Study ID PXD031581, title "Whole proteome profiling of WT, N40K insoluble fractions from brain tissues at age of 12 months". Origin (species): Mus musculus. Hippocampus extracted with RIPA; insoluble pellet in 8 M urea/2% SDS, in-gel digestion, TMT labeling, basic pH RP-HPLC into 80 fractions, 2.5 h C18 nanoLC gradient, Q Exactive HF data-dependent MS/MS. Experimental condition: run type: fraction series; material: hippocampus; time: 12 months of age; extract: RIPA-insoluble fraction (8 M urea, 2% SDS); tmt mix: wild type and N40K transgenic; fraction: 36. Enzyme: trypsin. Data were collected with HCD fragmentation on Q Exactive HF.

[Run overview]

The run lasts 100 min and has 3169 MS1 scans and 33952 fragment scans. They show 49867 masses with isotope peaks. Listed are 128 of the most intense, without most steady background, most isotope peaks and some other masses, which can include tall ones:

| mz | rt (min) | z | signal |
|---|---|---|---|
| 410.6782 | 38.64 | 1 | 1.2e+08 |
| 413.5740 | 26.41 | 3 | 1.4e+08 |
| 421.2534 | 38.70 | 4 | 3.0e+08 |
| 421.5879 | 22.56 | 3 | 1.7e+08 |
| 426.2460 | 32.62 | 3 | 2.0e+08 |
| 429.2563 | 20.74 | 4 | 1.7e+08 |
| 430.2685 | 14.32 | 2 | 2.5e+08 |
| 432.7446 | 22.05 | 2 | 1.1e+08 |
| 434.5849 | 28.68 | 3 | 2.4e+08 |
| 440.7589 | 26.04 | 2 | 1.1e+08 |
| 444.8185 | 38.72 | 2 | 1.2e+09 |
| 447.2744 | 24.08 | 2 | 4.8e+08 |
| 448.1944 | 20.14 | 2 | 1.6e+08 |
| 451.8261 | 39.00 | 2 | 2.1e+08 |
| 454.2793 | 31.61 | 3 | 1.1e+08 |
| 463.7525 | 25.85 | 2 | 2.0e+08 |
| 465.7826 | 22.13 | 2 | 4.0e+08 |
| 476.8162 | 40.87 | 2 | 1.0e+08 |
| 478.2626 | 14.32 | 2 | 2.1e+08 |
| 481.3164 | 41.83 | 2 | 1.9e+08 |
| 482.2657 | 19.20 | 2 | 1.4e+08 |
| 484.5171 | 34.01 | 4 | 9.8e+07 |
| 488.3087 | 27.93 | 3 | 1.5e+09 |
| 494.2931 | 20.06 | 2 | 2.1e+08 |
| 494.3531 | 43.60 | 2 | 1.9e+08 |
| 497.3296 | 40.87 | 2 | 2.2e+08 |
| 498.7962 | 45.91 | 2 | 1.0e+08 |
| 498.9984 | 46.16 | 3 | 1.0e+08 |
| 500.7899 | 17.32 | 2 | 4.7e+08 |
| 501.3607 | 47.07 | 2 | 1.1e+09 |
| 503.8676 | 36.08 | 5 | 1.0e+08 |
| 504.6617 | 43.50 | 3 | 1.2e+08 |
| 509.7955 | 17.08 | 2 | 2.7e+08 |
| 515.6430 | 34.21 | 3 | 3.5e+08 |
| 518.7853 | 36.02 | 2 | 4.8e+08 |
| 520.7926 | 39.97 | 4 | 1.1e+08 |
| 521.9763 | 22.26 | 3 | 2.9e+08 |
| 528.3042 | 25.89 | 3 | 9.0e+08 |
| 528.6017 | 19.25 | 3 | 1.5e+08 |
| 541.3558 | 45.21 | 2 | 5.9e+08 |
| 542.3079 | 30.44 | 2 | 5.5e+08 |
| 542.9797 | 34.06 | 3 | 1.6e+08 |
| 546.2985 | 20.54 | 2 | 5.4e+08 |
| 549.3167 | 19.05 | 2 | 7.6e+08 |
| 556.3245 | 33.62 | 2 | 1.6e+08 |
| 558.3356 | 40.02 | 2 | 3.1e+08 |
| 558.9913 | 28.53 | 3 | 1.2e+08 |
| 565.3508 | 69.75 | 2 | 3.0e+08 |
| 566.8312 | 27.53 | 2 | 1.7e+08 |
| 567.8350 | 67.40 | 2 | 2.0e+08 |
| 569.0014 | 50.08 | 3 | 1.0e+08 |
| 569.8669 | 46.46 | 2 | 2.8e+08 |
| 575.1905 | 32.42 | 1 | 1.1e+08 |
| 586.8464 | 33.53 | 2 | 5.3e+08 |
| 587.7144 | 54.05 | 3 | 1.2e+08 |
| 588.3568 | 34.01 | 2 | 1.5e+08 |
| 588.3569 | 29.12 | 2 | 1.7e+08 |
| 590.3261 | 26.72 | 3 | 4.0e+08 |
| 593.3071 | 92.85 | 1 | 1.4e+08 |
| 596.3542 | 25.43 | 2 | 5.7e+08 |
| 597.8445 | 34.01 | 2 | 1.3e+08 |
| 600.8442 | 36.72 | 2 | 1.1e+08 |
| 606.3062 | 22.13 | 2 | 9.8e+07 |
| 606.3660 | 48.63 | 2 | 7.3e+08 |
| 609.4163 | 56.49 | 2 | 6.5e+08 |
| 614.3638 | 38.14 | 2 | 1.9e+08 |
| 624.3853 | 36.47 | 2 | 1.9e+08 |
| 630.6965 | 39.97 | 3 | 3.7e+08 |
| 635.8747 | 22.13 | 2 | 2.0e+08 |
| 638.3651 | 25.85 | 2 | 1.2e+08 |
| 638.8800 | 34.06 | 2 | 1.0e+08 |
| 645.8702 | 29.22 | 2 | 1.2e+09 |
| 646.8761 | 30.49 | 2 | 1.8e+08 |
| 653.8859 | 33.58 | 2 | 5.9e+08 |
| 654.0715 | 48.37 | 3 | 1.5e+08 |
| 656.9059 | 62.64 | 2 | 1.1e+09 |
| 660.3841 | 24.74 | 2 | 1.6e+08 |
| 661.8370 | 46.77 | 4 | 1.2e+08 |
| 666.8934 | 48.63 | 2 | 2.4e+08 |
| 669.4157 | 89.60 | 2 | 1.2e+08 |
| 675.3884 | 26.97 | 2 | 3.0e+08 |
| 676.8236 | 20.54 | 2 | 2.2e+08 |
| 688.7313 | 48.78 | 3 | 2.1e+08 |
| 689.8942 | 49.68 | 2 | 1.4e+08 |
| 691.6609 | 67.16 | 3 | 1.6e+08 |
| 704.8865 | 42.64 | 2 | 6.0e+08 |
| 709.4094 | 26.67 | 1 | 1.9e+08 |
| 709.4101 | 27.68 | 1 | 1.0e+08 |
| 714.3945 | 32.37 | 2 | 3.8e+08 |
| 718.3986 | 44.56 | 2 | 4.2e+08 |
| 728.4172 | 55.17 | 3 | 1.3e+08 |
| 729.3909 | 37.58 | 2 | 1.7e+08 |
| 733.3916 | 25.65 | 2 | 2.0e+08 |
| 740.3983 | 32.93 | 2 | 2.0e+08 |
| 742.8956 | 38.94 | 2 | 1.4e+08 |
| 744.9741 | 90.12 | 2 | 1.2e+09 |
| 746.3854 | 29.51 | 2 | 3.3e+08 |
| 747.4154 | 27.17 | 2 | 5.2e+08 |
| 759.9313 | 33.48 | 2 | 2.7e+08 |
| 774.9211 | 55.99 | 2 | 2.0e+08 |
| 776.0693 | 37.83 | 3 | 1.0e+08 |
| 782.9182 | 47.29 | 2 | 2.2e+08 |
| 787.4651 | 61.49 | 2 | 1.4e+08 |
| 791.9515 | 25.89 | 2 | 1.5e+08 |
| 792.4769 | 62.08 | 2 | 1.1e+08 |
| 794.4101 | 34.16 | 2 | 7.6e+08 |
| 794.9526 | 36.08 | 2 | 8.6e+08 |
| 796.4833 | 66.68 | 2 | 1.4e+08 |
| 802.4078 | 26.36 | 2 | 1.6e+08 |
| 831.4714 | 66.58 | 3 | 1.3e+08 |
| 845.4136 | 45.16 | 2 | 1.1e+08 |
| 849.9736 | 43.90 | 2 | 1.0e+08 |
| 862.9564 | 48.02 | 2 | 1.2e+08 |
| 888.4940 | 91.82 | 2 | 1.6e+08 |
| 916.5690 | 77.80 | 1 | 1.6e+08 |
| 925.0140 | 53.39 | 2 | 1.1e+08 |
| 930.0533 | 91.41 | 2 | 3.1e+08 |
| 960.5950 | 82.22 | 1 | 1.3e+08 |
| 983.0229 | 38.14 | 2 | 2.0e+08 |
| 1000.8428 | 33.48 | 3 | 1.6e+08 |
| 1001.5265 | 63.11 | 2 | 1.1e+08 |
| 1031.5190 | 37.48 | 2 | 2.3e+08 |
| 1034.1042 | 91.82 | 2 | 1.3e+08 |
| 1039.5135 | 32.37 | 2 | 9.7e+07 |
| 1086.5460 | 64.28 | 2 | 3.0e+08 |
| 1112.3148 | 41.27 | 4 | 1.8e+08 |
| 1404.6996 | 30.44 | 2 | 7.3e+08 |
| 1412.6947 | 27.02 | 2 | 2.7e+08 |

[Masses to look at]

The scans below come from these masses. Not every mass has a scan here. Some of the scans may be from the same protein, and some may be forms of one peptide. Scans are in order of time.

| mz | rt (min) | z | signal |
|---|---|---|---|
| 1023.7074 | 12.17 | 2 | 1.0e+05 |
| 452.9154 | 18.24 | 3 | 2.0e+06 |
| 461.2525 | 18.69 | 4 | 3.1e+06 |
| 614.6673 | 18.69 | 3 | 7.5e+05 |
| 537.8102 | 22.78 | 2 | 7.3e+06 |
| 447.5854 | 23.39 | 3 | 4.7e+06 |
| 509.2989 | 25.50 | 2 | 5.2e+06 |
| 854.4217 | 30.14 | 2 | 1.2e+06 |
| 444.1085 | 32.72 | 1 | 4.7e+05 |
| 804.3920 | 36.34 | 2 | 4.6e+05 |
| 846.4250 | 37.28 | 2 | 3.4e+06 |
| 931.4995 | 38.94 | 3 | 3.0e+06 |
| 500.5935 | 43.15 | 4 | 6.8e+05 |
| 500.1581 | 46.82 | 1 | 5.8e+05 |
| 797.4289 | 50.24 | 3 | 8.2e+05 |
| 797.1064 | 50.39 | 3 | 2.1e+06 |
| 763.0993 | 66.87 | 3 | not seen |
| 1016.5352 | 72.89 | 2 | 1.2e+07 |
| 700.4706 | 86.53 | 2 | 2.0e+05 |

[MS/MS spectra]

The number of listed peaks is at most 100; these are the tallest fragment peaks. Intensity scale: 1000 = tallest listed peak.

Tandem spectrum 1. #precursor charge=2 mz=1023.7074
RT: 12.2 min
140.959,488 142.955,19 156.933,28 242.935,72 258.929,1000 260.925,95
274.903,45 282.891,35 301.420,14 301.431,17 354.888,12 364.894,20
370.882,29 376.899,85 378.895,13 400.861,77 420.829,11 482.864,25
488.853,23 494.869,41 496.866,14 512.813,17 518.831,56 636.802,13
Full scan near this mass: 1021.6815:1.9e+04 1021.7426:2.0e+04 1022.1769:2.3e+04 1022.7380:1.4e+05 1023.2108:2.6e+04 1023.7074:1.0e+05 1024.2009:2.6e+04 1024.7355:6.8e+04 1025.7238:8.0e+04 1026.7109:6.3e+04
Ion assignments: no ion series assigned
Putative IDs: no peptide assigned

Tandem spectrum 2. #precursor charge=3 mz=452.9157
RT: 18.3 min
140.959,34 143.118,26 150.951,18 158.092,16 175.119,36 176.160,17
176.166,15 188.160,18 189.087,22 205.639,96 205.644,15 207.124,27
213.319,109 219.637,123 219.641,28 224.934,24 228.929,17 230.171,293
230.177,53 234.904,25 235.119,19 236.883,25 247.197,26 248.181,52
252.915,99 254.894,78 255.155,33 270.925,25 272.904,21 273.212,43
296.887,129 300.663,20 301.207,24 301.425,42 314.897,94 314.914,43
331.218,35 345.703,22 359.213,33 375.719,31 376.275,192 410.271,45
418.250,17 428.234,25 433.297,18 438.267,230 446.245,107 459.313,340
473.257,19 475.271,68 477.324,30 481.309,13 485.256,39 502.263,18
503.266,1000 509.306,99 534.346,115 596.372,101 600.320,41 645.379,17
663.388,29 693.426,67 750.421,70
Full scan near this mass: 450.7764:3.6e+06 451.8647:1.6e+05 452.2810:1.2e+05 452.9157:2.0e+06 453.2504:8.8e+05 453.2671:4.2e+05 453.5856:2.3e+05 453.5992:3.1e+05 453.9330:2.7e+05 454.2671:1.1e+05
Ion assignments:
| m/z | ion |
|---|---|
| 376.275 | y1 +K(tmt) |
| 359.213 | b1 +(tmt)-E |
| 446.245 | b2 +S |
| 503.266 | b3 +G |
| 600.320 | b4 +P |
| 459.313 | y2-CH4SO |
| 596.372 | y3-CH4SO |
| 693.426 | y4-CH4SO |
| 428.234 | b2-H2O |
| 485.256 | b3-H2O |
| 331.218 | a1 |
| 418.250 | a2 |
| 475.271 | a3 |
| 230.171 | cleaved tag |
Putative IDs:
* (tmt)-ESGPPHM(ox)K(tmt): 98%
Protein: Double-stranded RNA-binding protein Staufen homolog 2 (Stau2, Q8CJ67) (or a close relative)

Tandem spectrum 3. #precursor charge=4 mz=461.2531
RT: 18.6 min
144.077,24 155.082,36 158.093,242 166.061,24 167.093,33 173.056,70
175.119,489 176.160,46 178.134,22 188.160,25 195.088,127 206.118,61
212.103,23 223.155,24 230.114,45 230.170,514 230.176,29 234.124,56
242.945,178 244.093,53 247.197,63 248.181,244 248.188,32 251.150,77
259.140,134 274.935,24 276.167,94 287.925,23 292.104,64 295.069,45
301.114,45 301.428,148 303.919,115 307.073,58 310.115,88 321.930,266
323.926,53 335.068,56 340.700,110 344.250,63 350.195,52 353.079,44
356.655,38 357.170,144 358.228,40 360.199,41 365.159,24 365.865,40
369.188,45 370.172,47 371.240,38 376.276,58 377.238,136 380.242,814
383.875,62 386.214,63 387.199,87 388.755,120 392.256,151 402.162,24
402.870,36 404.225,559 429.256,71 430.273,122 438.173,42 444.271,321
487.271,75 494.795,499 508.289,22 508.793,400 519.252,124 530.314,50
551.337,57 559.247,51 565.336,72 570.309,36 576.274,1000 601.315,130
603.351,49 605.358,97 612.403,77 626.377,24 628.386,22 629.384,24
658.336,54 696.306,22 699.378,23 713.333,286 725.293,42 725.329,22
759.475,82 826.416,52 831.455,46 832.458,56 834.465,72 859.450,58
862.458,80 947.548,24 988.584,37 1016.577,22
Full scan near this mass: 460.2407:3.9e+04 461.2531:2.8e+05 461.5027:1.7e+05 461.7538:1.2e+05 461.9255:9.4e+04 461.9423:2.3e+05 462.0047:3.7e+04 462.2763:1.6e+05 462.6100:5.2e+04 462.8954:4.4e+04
Ion assignments:
| m/z | ion |
|---|---|
| 175.119 | y1 +R |
| 276.167 | y2 +T |
| 404.225 | y3 +Q |
| 519.252 | y4 +D |
| 576.274 | y5 +G |
| 713.333 | y6 +H |
| 357.170 | y6^2 |
| 826.416 | y7 +L |
| 759.475 | b3 +(tmt)-K(tmt)GD |
| 380.242 | b3^2 |
| 444.271 | b4^2 +Q |
| 1016.577 | b5 +E |
| 508.793 | b5^2 |
| 565.336 | b6^2 +L |
| 158.093 | y1-NH3 |
| 259.140 | y2-NH3 |
| 386.214 | y3-H2O |
| 387.199 | y3-NH3 |
| 559.247 | y5-NH3 |
| 696.306 | y6-NH3 |
| 371.240 | b3-H2O^2 |
| 988.584 | a5 |
| 167.093 | HG-CO internal |
| 173.056 | GD internal |
| 195.088 | HG internal |
| 212.103 | QT-H2O internal |
| 223.155 | LH-CO internal |
| 230.114 | QT internal |
| 244.093 | DQ internal |
| 251.150 | LH internal |
| 301.114 | GDQ internal |
| 310.115 | HGD internal |
| 402.162 | GDQT internal |
| 438.173 | HGDQ internal |
| 230.170 | cleaved tag |
Putative IDs:
* (tmt)-K(tmt)GDQELHGDQTR: 99%
Protein: Cell adhesion molecule 3 (Cadm3, Q99N28)

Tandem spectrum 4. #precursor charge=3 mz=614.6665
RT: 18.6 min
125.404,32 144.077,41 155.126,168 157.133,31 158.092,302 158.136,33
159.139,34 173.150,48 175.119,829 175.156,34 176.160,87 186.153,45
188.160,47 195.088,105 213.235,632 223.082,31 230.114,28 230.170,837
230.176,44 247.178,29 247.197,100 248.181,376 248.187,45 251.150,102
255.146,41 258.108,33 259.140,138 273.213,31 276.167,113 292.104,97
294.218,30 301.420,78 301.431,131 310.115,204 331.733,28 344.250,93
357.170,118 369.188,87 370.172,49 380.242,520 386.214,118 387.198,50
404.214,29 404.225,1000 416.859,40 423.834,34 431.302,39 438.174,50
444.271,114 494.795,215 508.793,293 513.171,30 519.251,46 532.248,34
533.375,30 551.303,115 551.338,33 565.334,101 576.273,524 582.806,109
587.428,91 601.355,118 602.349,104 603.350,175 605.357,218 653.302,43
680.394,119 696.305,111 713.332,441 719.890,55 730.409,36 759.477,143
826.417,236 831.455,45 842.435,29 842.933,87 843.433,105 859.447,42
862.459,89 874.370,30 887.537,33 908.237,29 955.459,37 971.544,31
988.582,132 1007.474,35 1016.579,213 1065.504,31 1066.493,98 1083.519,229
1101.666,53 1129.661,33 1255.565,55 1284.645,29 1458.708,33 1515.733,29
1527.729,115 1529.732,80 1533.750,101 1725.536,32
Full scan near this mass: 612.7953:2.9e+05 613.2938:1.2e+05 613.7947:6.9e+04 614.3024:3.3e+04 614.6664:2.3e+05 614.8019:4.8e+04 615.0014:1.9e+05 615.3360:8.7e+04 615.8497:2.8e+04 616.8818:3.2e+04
Same neutral mass as scan 3, in a different charge state and at about the same time. Recurring here: scan 3's y1, y2, y3, y4, y5, y6, y6^2 and y7.
Ion assignments:
| m/z | ion |
|---|---|
| 175.119 | y1 +R |
| 276.167 | y2 +T |
| 404.225 | y3 +Q |
| 519.251 | y4 +D |
| 576.273 | y5 +G |
| 713.332 | y6 +H |
| 357.170 | y6^2 |
| 826.417 | y7 +L |
| 955.459 | y8 +E |
| 1083.519 | y9 +Q |
| 1255.565 | y11 +GD |
| 587.428 | b1 +(tmt)-K(tmt) |
| 294.218 | b1^2 |
| 759.477 | b3 +GD |
| 380.242 | b3^2 |
| 887.537 | b4 +Q |
| 444.271 | b4^2 |
| 1016.579 | b5 +E |
| 508.793 | b5^2 |
| 1129.661 | b6 +L |
| 565.334 | b6^2 |
| 719.890 | b9^2 +HGD |
| 158.092 | y1-NH3 |
| 259.140 | y2-NH3 |
| 386.214 | y3-H2O |
| 387.198 | y3-NH3 |
| 696.305 | y6-NH3 |
| 1065.504 | y9-H2O |
| 1066.493 | y9-NH3 |
| 988.582 | a5 |
| 1101.666 | a6 |
| 195.088 | HG internal |
| 230.114 | QT internal |
| 251.150 | LH internal |
| 258.108 | QE internal |
| 310.115 | HGD internal |
| 438.174 | HGDQ internal |
| 230.170 | cleaved tag |
Putative IDs:
* (tmt)-K(tmt)GDQELHGDQTR: 99%
Protein: Cell adhesion molecule 3 (Cadm3, Q99N28)

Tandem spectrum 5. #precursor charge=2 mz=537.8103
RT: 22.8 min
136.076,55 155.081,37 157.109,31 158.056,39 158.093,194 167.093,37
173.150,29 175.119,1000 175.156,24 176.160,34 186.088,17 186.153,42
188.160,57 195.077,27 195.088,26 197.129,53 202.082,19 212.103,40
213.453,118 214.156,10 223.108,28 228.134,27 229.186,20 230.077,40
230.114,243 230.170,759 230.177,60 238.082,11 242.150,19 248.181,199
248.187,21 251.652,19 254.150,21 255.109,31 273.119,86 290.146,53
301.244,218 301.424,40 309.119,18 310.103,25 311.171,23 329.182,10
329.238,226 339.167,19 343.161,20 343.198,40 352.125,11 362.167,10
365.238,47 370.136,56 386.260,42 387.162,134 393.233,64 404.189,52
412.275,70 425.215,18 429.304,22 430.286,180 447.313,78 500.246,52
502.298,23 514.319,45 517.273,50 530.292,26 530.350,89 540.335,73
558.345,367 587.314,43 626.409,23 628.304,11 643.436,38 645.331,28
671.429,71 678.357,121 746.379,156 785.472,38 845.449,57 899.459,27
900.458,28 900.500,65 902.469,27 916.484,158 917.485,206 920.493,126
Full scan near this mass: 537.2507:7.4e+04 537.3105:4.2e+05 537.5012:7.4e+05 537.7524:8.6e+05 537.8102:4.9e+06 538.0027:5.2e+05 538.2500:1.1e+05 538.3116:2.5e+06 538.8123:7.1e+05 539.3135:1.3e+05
Ion assignments:
| m/z | ion |
|---|---|
| 175.119 | y1 +R |
| 290.146 | y2 +D |
| 404.189 | y3 +N |
| 517.273 | y4 +I |
| 645.331 | y5 +Q |
| 746.379 | y6 +T |
| 329.238 | b1 +(tmt)-V |
| 430.286 | b2 +T |
| 558.345 | b3 +Q |
| 671.429 | b4 +I |
| 785.472 | b5 +N |
| 900.500 | b6 +D |
| 157.109 | y1-H2O |
| 158.093 | y1-NH3 |
| 273.119 | y2-NH3 |
| 387.162 | y3-NH3 |
| 500.246 | y4-NH3 |
| 628.304 | y5-NH3 |
| 412.275 | b2-H2O |
| 540.335 | b3-H2O |
| 301.244 | a1 |
| 530.350 | a3 |
| 643.436 | a4 |
| 202.082 | ND-CO internal |
| 212.103 | TQ-H2O internal |
| 214.156 | QI-CO internal |
| 228.134 | IN internal |
| 230.077 | ND internal |
| 230.114 | TQ internal |
| 242.150 | QI internal |
| 343.161 | IND internal |
| 343.198 | TQI internal |
| 230.170 | cleaved tag |
Putative IDs:
* (tmt)-VTQINDR: 99%
Protein: WAS/WASL-interacting protein family member 3 (Wipf3, P0C7L0)

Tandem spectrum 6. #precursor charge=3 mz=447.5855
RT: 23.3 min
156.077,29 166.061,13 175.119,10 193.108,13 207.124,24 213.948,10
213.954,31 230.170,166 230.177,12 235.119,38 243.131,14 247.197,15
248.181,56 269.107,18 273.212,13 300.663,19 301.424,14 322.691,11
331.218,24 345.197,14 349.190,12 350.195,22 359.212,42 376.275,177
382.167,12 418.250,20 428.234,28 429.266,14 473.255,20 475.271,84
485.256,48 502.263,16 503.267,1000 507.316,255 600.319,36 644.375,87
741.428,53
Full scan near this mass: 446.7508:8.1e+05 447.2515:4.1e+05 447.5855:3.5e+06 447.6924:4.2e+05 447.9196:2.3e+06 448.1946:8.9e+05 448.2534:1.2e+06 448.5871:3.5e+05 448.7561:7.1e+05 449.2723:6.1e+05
Relative to scan 2, this peptide measures about 15.99 Da lighter. The peaks in common include scan 2's b1, b3, b4 and y1.
Ion assignments:
| m/z | ion |
|---|---|
| 376.275 | y1 +K(tmt) |
| 507.316 | y2 +M |
| 644.375 | y3 +H |
| 322.691 | y3^2 |
| 741.428 | y4 +P |
| 359.212 | b1 +(tmt)-E |
| 503.267 | b3 +SG |
| 600.319 | b4 +P |
| 428.234 | b2-H2O |
| 485.256 | b3-H2O |
| 331.218 | a1 |
| 418.250 | a2 |
| 475.271 | a3 |
| 207.124 | PH-CO internal |
| 235.119 | PH internal |
| 269.107 | HM internal |
| 230.170 | cleaved tag |
Putative IDs:
* (tmt)-ESGPPHMK(tmt): 99%
Protein: Double-stranded RNA-binding protein Staufen homolog 2 (Stau2, Q8CJ67) (or a close relative)

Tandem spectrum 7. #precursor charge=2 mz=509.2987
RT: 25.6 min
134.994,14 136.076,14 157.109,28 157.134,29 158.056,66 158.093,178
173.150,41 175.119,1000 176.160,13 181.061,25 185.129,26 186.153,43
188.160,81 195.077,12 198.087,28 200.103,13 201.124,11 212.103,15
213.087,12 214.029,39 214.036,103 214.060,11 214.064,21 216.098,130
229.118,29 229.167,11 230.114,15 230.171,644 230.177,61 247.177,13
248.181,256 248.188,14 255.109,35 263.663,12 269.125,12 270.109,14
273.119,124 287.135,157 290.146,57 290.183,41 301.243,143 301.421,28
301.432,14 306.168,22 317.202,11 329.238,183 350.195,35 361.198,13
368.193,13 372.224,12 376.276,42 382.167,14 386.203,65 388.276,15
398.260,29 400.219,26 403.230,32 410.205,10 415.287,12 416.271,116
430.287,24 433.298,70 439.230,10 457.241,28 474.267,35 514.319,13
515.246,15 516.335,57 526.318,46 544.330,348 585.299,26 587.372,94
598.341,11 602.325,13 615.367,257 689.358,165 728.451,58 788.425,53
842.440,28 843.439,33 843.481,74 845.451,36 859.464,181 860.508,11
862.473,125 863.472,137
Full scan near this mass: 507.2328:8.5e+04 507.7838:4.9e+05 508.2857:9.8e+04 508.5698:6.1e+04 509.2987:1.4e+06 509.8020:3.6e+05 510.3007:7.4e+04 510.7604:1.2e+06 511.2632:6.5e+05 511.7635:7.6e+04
Ion assignments:
| m/z | ion |
|---|---|
| 175.119 | y1 +R |
| 290.146 | y2 +D |
| 403.230 | y3 +L |
| 474.267 | y4 +A |
| 602.325 | y5 +Q |
| 689.358 | y6 +S |
| 329.238 | b1 +(tmt)-V |
| 416.271 | b2 +S |
| 544.330 | b3 +Q |
| 615.367 | b4 +A |
| 728.451 | b5 +L |
| 843.481 | b6 +D |
| 157.109 | y1-H2O |
| 158.093 | y1-NH3 |
| 273.119 | y2-NH3 |
| 386.203 | y3-NH3 |
| 457.241 | y4-NH3 |
| 585.299 | y5-NH3 |
| 398.260 | b2-H2O |
| 526.318 | b3-H2O |
| 598.341 | b4-NH3 |
| 301.243 | a1 |
| 388.276 | a2 |
| 516.335 | a3 |
| 587.372 | a4 |
| 157.134 | AL-CO internal |
| 185.129 | AL internal |
| 198.087 | SQ-H2O internal |
| 200.103 | QA internal |
| 201.124 | LD-CO internal |
| 216.098 | SQ internal |
| 229.118 | LD internal |
| 269.125 | SQA-H2O internal |
| 287.135 | SQA internal |
| 400.219 | SQAL internal |
| 230.171 | cleaved tag |
Putative IDs:
* (tmt)-VSQALDR: 99%
Protein: U3 small nucleolar RNA-associated protein 15 homolog (Utp15, Q8C7V3)

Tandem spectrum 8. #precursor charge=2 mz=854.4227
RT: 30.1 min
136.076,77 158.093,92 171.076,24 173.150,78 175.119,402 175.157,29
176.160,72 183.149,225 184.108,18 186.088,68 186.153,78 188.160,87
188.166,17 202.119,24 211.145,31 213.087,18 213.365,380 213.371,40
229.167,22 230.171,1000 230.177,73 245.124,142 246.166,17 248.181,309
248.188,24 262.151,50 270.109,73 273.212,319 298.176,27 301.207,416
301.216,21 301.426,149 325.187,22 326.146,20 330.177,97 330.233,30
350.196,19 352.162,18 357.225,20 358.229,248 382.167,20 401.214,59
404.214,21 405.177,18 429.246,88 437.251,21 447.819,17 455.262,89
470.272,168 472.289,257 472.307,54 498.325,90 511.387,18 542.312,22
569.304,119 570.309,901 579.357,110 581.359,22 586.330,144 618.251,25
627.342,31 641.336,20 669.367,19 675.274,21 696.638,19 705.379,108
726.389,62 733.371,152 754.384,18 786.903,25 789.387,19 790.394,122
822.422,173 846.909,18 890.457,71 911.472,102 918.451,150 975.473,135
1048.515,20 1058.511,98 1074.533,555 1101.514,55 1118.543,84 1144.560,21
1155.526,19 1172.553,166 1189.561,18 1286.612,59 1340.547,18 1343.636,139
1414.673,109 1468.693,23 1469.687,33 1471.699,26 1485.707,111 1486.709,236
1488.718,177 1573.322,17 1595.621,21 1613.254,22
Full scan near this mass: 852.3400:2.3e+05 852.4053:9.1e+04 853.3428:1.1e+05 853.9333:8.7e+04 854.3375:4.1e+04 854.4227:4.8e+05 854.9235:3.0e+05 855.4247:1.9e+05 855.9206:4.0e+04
Ion assignments:
| m/z | ion |
|---|---|
| 175.119 | y1 +R |
| 262.151 | y2 +S |
| 472.289 | y4 +PI |
| 586.330 | y5 +N |
| 301.207 | b1 +(tmt)-A |
| 358.229 | b2 +G |
| 570.309 | b4 +PD |
| 733.371 | b5 +Y |
| 790.394 | b6 +G |
| 918.451 | b7 +Q |
| 975.473 | b8 +G |
| 158.093 | y1-NH3 |
| 245.124 | y2-NH3 |
| 357.225 | y3-H2O |
| 455.262 | y4-NH3 |
| 569.304 | y5-NH3 |
| 669.367 | y6-CH4SO |
| 726.389 | y7-CH4SO |
| 911.472 | y9-CH4SO |
| 1074.533 | y10-CH4SO |
| 1189.561 | y11-CH4SO |
| 1286.612 | y12-CH4SO |
| 1343.636 | y13-CH4SO |
| 1058.511 | b9-CH4SO |
| 1172.553 | b10-CH4SO |
| 273.212 | a1 |
| 330.233 | a2 |
| 542.312 | a4 |
| 705.379 | a5 |
| 890.457 | a7 |
| 822.422 | p-CH4SO^2 |
| 270.109 | GPD internal |
| 298.176 | PIS internal |
| 325.187 | NPI internal |
| 618.251 | PDYGQG internal |
| 136.076 | imm Y |
| 230.171 | cleaved tag |
Putative IDs:
* (tmt)-AGPDYGQGM(ox)NPISR: 99%
Protein: Double-stranded RNA-binding protein Staufen homolog 2 (Stau2, Q8CJ67)

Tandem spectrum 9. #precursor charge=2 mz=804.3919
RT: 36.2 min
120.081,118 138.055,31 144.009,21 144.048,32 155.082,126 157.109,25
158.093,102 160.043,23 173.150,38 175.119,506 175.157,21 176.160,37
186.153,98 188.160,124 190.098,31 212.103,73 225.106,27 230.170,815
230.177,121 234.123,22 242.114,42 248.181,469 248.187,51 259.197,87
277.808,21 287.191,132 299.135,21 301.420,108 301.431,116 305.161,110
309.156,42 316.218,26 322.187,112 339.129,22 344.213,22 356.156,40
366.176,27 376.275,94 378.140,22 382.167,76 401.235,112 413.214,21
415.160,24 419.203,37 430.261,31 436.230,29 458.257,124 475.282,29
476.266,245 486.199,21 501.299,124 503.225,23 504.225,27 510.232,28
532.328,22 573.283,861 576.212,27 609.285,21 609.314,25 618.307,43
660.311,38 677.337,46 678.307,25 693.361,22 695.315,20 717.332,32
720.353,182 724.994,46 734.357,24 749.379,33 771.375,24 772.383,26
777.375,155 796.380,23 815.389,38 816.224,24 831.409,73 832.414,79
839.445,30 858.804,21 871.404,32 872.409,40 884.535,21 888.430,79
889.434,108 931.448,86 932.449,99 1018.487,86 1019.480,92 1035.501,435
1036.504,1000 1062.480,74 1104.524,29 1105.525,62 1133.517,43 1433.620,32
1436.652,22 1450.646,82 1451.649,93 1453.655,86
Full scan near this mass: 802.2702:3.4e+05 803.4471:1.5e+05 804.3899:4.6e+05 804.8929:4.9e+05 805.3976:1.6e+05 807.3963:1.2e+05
Ion assignments:
| m/z | ion |
|---|---|
| 175.119 | y1 +R |
| 322.187 | y2 +F |
| 436.230 | y3 +N |
| 677.337 | y6 +PGS |
| 734.357 | y7 +G |
| 831.409 | y8 +P |
| 888.430 | y9 +G |
| 1035.501 | y10 +F |
| 287.191 | b1 +(tmt)-G |
| 344.213 | b2 +G |
| 401.235 | b3 +G |
| 458.257 | b4 +G |
| 573.283 | b5 +N(deam) |
| 720.353 | b6 +F |
| 777.375 | b7 +G |
| 931.448 | b9 +PG |
| 157.109 | y1-H2O |
| 158.093 | y1-NH3 |
| 305.161 | y2-NH3 |
| 419.203 | y3-NH3 |
| 660.311 | y6-NH3 |
| 717.332 | y7-NH3 |
| 871.404 | y9-NH3 |
| 259.197 | a1 |
| 316.218 | a2 |
| 430.261 | a4 |
| 749.379 | a7 |
| 212.103 | GPG internal |
| 242.114 | PGS internal |
| 299.135 | GPGS internal |
| 309.156 | GPGP internal |
| 356.156 | PGSN internal |
| 503.225 | PGSNF internal |
| 510.232 | PGPGSN internal |
| 120.081 | imm F |
| 230.170 | cleaved tag |
| 932.449 | b9 M+1 |
Putative IDs:
* (tmt)-GGGGN(deam)FGPGPGSNFR: 99%
Protein: Heterogeneous nuclear ribonucleoproteins A2/B1 (Hnrnpa2b1, O88569)

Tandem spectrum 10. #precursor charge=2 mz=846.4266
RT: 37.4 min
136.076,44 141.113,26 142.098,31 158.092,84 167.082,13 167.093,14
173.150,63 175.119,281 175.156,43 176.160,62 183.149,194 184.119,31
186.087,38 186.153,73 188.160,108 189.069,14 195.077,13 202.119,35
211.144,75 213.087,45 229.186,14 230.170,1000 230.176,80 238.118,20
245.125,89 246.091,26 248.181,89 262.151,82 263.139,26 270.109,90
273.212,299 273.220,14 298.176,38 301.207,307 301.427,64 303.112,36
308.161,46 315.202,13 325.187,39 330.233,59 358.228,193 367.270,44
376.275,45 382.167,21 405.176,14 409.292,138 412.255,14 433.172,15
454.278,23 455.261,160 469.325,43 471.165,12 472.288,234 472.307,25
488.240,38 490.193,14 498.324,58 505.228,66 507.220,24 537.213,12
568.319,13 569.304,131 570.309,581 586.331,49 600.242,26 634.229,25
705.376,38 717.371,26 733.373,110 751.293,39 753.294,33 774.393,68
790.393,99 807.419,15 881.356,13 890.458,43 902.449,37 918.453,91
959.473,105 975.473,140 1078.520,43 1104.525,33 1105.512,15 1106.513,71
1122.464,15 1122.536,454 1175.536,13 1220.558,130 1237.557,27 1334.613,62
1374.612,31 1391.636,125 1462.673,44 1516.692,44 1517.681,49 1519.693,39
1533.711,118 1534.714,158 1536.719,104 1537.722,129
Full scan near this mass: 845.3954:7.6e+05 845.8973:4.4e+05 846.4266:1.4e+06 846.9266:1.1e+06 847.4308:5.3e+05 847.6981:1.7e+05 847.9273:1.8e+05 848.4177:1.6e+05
Against scan 8, this peptide measures about 15.99 Da lighter. The peaks in common include that scan's b5, b6, b7, b8, y1, y2, y4 and y5.
Ion assignments:
| m/z | ion |
|---|---|
| 175.119 | y1 +R |
| 262.151 | y2 +S |
| 472.288 | y4 +PI |
| 586.331 | y5 +N |
| 717.371 | y6 +M |
| 774.393 | y7 +G |
| 902.449 | y8 +Q |
| 959.473 | y9 +G |
| 1122.536 | y10 +Y |
| 1237.557 | y11 +D |
| 1334.613 | y12 +P |
| 1391.636 | y13 +G |
| 301.207 | b1 +(tmt)-A |
| 358.228 | b2 +G |
| 570.309 | b4 +PD |
| 733.373 | b5 +Y |
| 790.393 | b6 +G |
| 918.453 | b7 +Q |
| 975.473 | b8 +G |
| 1106.513 | b9 +M |
| 1220.558 | b10 +N |
| 158.092 | y1-NH3 |
| 245.125 | y2-NH3 |
| 454.278 | y4-H2O |
| 455.261 | y4-NH3 |
| 568.319 | y5-H2O |
| 569.304 | y5-NH3 |
| 1104.525 | y10-H2O |
| 1105.512 | y10-NH3 |
| 1374.612 | y13-NH3 |
| 273.212 | a1 |
| 330.233 | a2 |
| 705.376 | a5 |
| 890.458 | a7 |
| 1078.520 | a9 |
| 183.149 | PI-CO internal |
| 186.087 | GQ internal |
| 189.069 | GM internal |
| 211.144 | PI internal |
| 213.087 | PD internal |
| 246.091 | MN internal |
| 270.109 | GPD internal |
| 298.176 | PIS internal |
| 303.112 | GMN internal |
| 325.187 | NPI internal |
| 433.172 | GPDY internal |
| 136.076 | imm Y |
| 230.170 | cleaved tag |
Putative IDs:
* (tmt)-AGPDYGQGMNPISR: 99%
Protein: Double-stranded RNA-binding protein Staufen homolog 2 (Stau2, Q8CJ67)

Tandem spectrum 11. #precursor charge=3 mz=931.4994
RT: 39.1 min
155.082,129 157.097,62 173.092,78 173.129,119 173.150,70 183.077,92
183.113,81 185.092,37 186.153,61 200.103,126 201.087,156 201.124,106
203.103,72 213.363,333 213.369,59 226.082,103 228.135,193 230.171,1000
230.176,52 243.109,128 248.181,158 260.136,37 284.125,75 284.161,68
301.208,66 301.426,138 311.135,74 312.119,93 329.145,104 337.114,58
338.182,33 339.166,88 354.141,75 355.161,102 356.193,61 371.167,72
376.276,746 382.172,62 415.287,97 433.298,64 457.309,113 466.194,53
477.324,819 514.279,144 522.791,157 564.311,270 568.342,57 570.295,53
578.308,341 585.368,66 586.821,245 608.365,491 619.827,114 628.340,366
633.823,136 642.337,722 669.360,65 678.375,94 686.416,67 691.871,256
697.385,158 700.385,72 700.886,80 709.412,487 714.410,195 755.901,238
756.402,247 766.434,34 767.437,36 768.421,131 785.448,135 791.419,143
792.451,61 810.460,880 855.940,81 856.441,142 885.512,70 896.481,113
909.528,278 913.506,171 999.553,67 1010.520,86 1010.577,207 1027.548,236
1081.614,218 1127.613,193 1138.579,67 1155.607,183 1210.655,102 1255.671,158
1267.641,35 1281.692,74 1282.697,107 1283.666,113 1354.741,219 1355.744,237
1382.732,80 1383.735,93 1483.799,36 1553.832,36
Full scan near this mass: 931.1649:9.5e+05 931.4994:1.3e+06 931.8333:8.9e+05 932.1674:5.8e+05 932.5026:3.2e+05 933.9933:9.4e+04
Ion assignments:
| m/z | ion |
|---|---|
| 376.276 | y1 +K(tmt) |
| 477.324 | y2 +T |
| 608.365 | y3 +M |
| 709.412 | y4 +T |
| 810.460 | y5 +T |
| 909.528 | y6 +V |
| 1010.577 | y7 +T |
| 1081.614 | y8 +A |
| 1210.655 | y9 +E |
| 1281.692 | y10 +A |
| 301.208 | b1 +(tmt)-A |
| 457.309 | b2 +R |
| 585.368 | b3 +Q |
| 714.410 | b4 +E |
| 785.448 | b5 +A |
| 913.506 | b6 +Q |
| 1027.548 | b7 +N |
| 514.279 | b7^2 |
| 1155.607 | b8 +Q |
| 578.308 | b8^2 |
| 1283.666 | b9 +Q |
| 642.337 | b9^2 |
| 1382.732 | b10 +V |
| 691.871 | b10^2 |
| 755.901 | b11^2 +Q |
| 791.419 | b12^2 +A |
| 855.940 | b13^2 +E |
| 792.451 | y5-H2O |
| 568.342 | b3-NH3 |
| 697.385 | b4-NH3 |
| 767.437 | b5-H2O |
| 768.421 | b5-NH3 |
| 896.481 | b6-NH3 |
| 1010.520 | b7-NH3 |
| 1138.579 | b8-NH3 |
| 633.823 | b9-NH3^2 |
| 686.416 | a4 |
| 885.512 | a6 |
| 999.553 | a7 |
| 1127.613 | a8 |
| 1255.671 | a9 |
| 1354.741 | a10 |
| 155.082 | AT-H2O internal |
| 173.092 | AT internal |
| 173.129 | TV-CO internal |
| 183.077 | EA-H2O internal |
| 183.113 | TV-H2O internal |
| 185.092 | TT-H2O internal |
| 200.103 | AQ internal |
| 201.087 | EA internal |
| 201.124 | TV internal |
| 203.103 | TT internal |
| 228.135 | QV internal |
| 243.109 | QN internal |
| 311.135 | QEA-H2O internal |
| 329.145 | QEA internal |
| 356.193 | QQV internal |
| 371.167 | QNQ internal |
| 230.171 | cleaved tag |
| 756.402 | b11^2 M+1 |
| 856.441 | b13^2 M+1 |
| 1282.697 | y10 M+1 |
| 1355.744 | a10 M+1 |
| 1383.735 | b10 M+1 |
Putative IDs:
* (tmt)-ARQEAQNQQVQAEATVTTMTK(tmt) selected as M+1: 99%
Protein: Ciliary rootlet coiled-coil protein 2 (Crocc2, F6XLV1)

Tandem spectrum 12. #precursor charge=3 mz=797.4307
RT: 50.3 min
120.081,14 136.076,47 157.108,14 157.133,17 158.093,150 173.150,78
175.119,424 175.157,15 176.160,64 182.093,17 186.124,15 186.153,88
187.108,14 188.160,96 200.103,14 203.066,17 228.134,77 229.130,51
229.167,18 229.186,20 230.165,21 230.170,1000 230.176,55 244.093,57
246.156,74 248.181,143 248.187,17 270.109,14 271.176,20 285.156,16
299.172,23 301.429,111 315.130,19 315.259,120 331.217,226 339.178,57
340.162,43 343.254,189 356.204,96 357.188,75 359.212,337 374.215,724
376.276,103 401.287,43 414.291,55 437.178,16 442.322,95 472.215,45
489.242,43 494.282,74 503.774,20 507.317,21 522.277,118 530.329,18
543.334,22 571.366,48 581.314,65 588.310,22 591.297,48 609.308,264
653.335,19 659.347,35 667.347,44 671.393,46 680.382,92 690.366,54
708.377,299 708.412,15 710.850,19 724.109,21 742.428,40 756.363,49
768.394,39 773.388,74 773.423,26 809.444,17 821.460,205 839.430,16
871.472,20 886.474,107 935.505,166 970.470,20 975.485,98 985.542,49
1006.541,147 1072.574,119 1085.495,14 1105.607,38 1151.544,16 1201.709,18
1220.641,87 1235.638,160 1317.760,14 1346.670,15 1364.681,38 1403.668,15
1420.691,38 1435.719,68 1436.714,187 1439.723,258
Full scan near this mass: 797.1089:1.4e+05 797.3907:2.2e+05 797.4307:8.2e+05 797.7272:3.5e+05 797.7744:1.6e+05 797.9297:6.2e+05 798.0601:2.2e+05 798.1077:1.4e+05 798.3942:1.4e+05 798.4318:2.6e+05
Ion assignments:
| m/z | ion |
|---|---|
| 175.119 | y1 +R |
| 401.287 | y3 +LL |
| 530.329 | y4 +E |
| 1201.709 | y8 |
| 708.412 | y10^2 +VN(deam) |
| 343.254 | b1 +(tmt)-L |
| 442.322 | b2 +V |
| 571.366 | b3 +E |
| 773.423 | b5 +SD |
| 975.485 | b7 +SD |
| 157.108 | y1-H2O |
| 158.093 | y1-NH3 |
| 271.176 | y2-NH3 |
| 315.259 | a1 |
| 230.170 | cleaved tag |
Putative IDs:
* (tmt)-LVESDSDVN(deam)ANK(tmt)EELLR: 80%
Protein: Neuron navigator 1 (Nav1, Q8CH77), if the peptide is right

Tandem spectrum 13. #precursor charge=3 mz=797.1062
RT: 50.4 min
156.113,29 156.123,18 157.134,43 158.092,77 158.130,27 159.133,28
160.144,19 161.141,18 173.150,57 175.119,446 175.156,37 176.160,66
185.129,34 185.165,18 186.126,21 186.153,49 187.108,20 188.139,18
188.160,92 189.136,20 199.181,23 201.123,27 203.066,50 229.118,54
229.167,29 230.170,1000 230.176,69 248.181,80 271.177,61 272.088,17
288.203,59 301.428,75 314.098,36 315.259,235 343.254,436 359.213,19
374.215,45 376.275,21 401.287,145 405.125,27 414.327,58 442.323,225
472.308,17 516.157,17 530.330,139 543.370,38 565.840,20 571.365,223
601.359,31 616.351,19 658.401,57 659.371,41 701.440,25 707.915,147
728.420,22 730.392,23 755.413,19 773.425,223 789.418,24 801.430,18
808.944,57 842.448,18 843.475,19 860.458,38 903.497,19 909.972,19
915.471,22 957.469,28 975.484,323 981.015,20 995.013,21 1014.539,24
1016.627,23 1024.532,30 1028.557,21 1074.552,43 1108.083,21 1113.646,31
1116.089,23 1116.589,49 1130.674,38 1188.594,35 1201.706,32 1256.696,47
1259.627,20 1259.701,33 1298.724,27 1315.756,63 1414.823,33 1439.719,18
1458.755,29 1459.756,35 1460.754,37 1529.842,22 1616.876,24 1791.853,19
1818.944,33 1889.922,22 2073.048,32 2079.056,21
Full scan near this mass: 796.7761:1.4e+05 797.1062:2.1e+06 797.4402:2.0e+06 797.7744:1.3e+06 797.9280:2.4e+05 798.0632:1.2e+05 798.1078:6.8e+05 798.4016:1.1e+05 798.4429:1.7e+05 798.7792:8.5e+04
Ion assignments:
| m/z | ion |
|---|---|
| 175.119 | y1 +R |
| 288.203 | y2 +L |
| 401.287 | y3 +L |
| 530.330 | y4 +E |
| 659.371 | y5 +E |
| 1016.627 | y6 +K(tmt) |
| 1130.674 | y7 +N |
| 565.840 | y7^2 |
| 1201.706 | y8 +A |
| 601.359 | y8^2 |
| 1315.756 | y9 +N |
| 1414.823 | y10 +V |
| 707.915 | y10^2 |
| 1529.842 | y11 +D |
| 1616.876 | y12 +S |
| 808.944 | y12^2 |
| 1818.944 | y14 +SD |
| 909.972 | y14^2 |
| 343.254 | b1 +(tmt)-L |
| 442.323 | b2 +V |
| 571.365 | b3 +E |
| 658.401 | b4 +S |
| 773.425 | b5 +D |
| 860.458 | b6 +S |
| 975.484 | b7 +D |
| 1074.552 | b8 +V |
| 1188.594 | b9 +N |
| 1259.627 | b10 +A |
| 995.013 | b14^2 |
| 158.092 | y1-NH3 |
| 271.177 | y2-NH3 |
| 1113.646 | y7-NH3 |
| 1298.724 | y9-NH3 |
| 755.413 | b5-H2O |
| 842.448 | b6-H2O |
| 957.469 | b7-H2O |
| 315.259 | a1 |
| 414.327 | a2 |
| 543.370 | a3 |
| 201.123 | VE-CO internal |
| 203.066 | SD internal |
| 229.118 | VE internal |
| 405.125 | SDSD internal |
| 472.308 | NK(tmt) internal |
| 616.351 | K(tmt)EE internal |
| 730.392 | NK(tmt)EE internal |
| 230.170 | cleaved tag |
Putative IDs:
* (tmt)-LVESDSDVNANK(tmt)EELLR: 99%
Protein: Neuron navigator 1 (Nav1, Q8CH77)

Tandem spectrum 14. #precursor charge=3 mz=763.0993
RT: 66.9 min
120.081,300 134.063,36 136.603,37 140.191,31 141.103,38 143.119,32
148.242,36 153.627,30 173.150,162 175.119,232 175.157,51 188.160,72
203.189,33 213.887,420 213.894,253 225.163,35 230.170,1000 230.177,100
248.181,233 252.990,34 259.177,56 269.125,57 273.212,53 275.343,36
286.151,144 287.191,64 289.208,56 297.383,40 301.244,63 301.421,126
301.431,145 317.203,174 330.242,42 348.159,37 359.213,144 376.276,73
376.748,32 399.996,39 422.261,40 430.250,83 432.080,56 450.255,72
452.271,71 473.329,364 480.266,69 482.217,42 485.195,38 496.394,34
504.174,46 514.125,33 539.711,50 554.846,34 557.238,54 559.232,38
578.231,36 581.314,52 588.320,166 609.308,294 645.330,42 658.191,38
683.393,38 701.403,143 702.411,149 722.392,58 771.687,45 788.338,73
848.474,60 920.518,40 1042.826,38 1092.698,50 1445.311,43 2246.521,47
Ion assignments:
| m/z | ion |
|---|---|
| 376.276 | y1 +K(tmt) |
| 473.329 | y2 +P |
| 359.213 | b1 +(tmt)-E |
| 430.250 | b2 +A |
| 588.320 | b4 +AS |
| 701.403 | b5 +L |
| 848.474 | b6 +F |
| 683.393 | b5-H2O |
| 120.081 | imm F |
| 230.170 | cleaved tag |
| 702.411 | b5 M+1 |
Putative IDs:
* (tmt)-EAASLFAEM(ox)FGGK(tmt)PK(tmt) selected as M+1: 99%
Protein: G-protein coupled receptor-associated sorting protein 1 (Gprasp1, Q5U4C1)

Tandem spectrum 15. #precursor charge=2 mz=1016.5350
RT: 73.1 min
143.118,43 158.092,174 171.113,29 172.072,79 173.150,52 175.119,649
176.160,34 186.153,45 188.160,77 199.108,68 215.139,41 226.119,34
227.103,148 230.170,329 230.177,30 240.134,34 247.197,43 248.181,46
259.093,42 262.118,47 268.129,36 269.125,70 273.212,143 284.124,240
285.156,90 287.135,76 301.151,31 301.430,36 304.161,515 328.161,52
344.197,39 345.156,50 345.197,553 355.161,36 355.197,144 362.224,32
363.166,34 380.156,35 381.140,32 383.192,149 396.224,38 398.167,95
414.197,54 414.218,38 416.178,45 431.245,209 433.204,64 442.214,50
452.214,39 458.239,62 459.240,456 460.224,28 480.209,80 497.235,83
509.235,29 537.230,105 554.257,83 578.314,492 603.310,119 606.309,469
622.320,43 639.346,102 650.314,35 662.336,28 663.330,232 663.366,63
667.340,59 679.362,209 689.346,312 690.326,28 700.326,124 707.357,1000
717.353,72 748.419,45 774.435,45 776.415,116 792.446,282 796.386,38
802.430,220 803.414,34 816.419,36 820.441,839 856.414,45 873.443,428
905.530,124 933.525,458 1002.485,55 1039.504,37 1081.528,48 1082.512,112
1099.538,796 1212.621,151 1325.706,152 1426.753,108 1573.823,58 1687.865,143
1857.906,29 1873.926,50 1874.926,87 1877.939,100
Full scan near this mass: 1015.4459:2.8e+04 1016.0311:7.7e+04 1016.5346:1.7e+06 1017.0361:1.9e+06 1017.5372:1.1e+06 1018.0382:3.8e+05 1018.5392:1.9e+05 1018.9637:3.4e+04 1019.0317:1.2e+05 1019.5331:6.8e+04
Ion assignments:
| m/z | ion |
|---|---|
| 175.119 | y1 +R |
| 304.161 | y2 +E |
| 433.204 | y3 +E |
| 603.310 | y5 +GI |
| 717.353 | y6 +N |
| 816.419 | y7 +V |
| 873.443 | y8 +G |
| 1002.485 | y9 +E |
| 1099.538 | y10 +P |
| 1212.621 | y11 +I |
| 1325.706 | y12 +L |
| 1426.753 | y13 +T |
| 1573.823 | y14 +F |
| 1687.865 | y15 +N |
| 345.197 | b1 +(tmt)-D |
| 459.240 | b2 +N |
| 606.309 | b3 +F |
| 707.357 | b4 +T |
| 820.441 | b5 +L |
| 933.525 | b6 +I |
| 158.092 | y1-NH3 |
| 287.135 | y2-NH3 |
| 416.178 | y3-NH3 |
| 700.326 | y6-NH3 |
| 856.414 | y8-NH3 |
| 1081.528 | y10-H2O |
| 1082.512 | y10-NH3 |
| 442.214 | b2-NH3 |
| 689.346 | b4-H2O |
| 690.326 | b4-NH3 |
| 802.430 | b5-H2O |
| 803.414 | b5-NH3 |
| 431.245 | a2 |
| 578.314 | a3 |
| 679.362 | a4 |
| 792.446 | a5 |
| 905.530 | a6 |
| 143.118 | GI-CO internal |
| 171.113 | GI internal |
| 172.072 | NG internal |
| 199.108 | PE-CO internal |
| 215.139 | TL internal |
| 227.103 | PE internal |
| 259.093 | EE internal |
| 262.118 | NF internal |
| 284.124 | PEG internal |
| 285.156 | NGI internal |
| 328.161 | GVNG internal |
| 345.156 | NFT-H2O internal |
| 363.166 | NFT internal |
| 383.192 | PEGV internal |
| 414.197 | NGIE internal |
| 497.235 | PEGVN internal |
| 554.257 | PEGVNG internal |
| 230.170 | cleaved tag |
Putative IDs:
* (tmt)-DNFTLIPEGVNGIEER: 99%
Protein: Dihydropyrimidinase-related protein 1 (Crmp1, P97427) (or a close relative)

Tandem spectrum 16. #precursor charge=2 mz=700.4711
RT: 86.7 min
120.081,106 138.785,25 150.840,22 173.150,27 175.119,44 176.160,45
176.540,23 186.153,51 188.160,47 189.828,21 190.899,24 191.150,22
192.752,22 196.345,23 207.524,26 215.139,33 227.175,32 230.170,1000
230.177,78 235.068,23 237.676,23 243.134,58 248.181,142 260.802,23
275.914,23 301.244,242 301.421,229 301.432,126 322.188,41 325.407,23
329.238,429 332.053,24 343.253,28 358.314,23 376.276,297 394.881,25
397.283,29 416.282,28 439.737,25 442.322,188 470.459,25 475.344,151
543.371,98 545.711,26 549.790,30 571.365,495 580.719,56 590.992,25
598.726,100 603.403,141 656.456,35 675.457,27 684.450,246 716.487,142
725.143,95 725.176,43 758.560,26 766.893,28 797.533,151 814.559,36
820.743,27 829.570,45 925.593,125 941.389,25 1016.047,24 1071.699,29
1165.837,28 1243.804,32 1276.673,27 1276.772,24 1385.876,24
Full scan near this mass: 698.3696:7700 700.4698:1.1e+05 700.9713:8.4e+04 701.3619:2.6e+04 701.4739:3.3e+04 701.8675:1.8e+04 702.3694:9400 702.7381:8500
Ion assignments:
| m/z | ion |
|---|---|
| 376.276 | y1 +K(tmt) |
| 475.344 | y2 +V |
| 603.403 | y3 +Q |
| 716.487 | y4 +L |
| 829.570 | y5 +I |
| 1071.699 | y7 +LE |
| 329.238 | b1 +(tmt)-V |
| 442.322 | b2 +L |
| 571.365 | b3 +E |
| 684.450 | b4 +I |
| 797.533 | b5 +L |
| 925.593 | b6 +Q |
| 301.244 | a1 |
| 543.371 | a3 |
| 656.456 | a4 |
| 215.139 | LE-CO internal |
| 227.175 | IL internal |
| 243.134 | LE internal |
| 230.170 | cleaved tag |
Putative IDs:
* (tmt)-VLEILQVK(tmt): 99%
Protein: Centlein (Cntln, A2AM05)

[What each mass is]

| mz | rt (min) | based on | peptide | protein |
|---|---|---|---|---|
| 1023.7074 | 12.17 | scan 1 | unknown | - |
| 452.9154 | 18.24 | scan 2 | (tmt)-ESGPPHM(ox)K(tmt) | Stau2 (or a close relative) |
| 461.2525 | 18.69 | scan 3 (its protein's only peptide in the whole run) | (tmt)-K(tmt)GDQELHGDQTR | Cadm3 (rests on one peptide) |
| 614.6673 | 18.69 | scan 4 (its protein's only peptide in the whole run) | (tmt)-K(tmt)GDQELHGDQTR | Cadm3 (rests on one peptide) |
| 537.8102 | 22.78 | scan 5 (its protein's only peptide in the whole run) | (tmt)-VTQINDR | Wipf3 (rests on one peptide) |
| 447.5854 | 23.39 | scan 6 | (tmt)-ESGPPHMK(tmt) | Stau2 (or a close relative) |
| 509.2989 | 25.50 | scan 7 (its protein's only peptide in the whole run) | (tmt)-VSQALDR | Utp15 (rests on one peptide) |
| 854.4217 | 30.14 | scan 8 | (tmt)-AGPDYGQGM(ox)NPISR | Stau2 |
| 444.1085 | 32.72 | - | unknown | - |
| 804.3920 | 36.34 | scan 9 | (tmt)-GGGGN(deam)FGPGPGSNFR | Hnrnpa2b1 |
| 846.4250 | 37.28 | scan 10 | (tmt)-AGPDYGQGMNPISR | Stau2 |
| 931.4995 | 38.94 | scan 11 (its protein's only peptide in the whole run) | (tmt)-ARQEAQNQQVQAEATVTTMTK(tmt) selected as M+1 | Crocc2 (rests on one peptide) |
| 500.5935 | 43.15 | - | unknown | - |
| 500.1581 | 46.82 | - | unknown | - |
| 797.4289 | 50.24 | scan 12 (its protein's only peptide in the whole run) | (tmt)-LVESDSDVN(deam)ANK(tmt)EELLR (uncertain) | Nav1, if the peptide is right (rests on one peptide) |
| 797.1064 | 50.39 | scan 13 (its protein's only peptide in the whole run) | (tmt)-LVESDSDVNANK(tmt)EELLR | Nav1 (rests on one peptide) |
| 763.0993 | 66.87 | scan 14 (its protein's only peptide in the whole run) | (tmt)-EAASLFAEM(ox)FGGK(tmt)PK(tmt) selected as M+1 | Gprasp1 (rests on one peptide) |
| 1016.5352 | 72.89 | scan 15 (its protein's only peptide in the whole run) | (tmt)-DNFTLIPEGVNGIEER | Crmp1 (or a close relative) (rests on one peptide) |
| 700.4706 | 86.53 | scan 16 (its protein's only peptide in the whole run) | (tmt)-VLEILQVK(tmt) | Cntln (rests on one peptide) |

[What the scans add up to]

- Scans 2, 6, 8 and 10: 2 peptides of Double-stranded RNA-binding protein Staufen homolog 2 (Stau2, Q8CJ67). These scans cover residues 230-237 and 298-311 of its 570 residues. 1 of the peptides could also come from a close relative.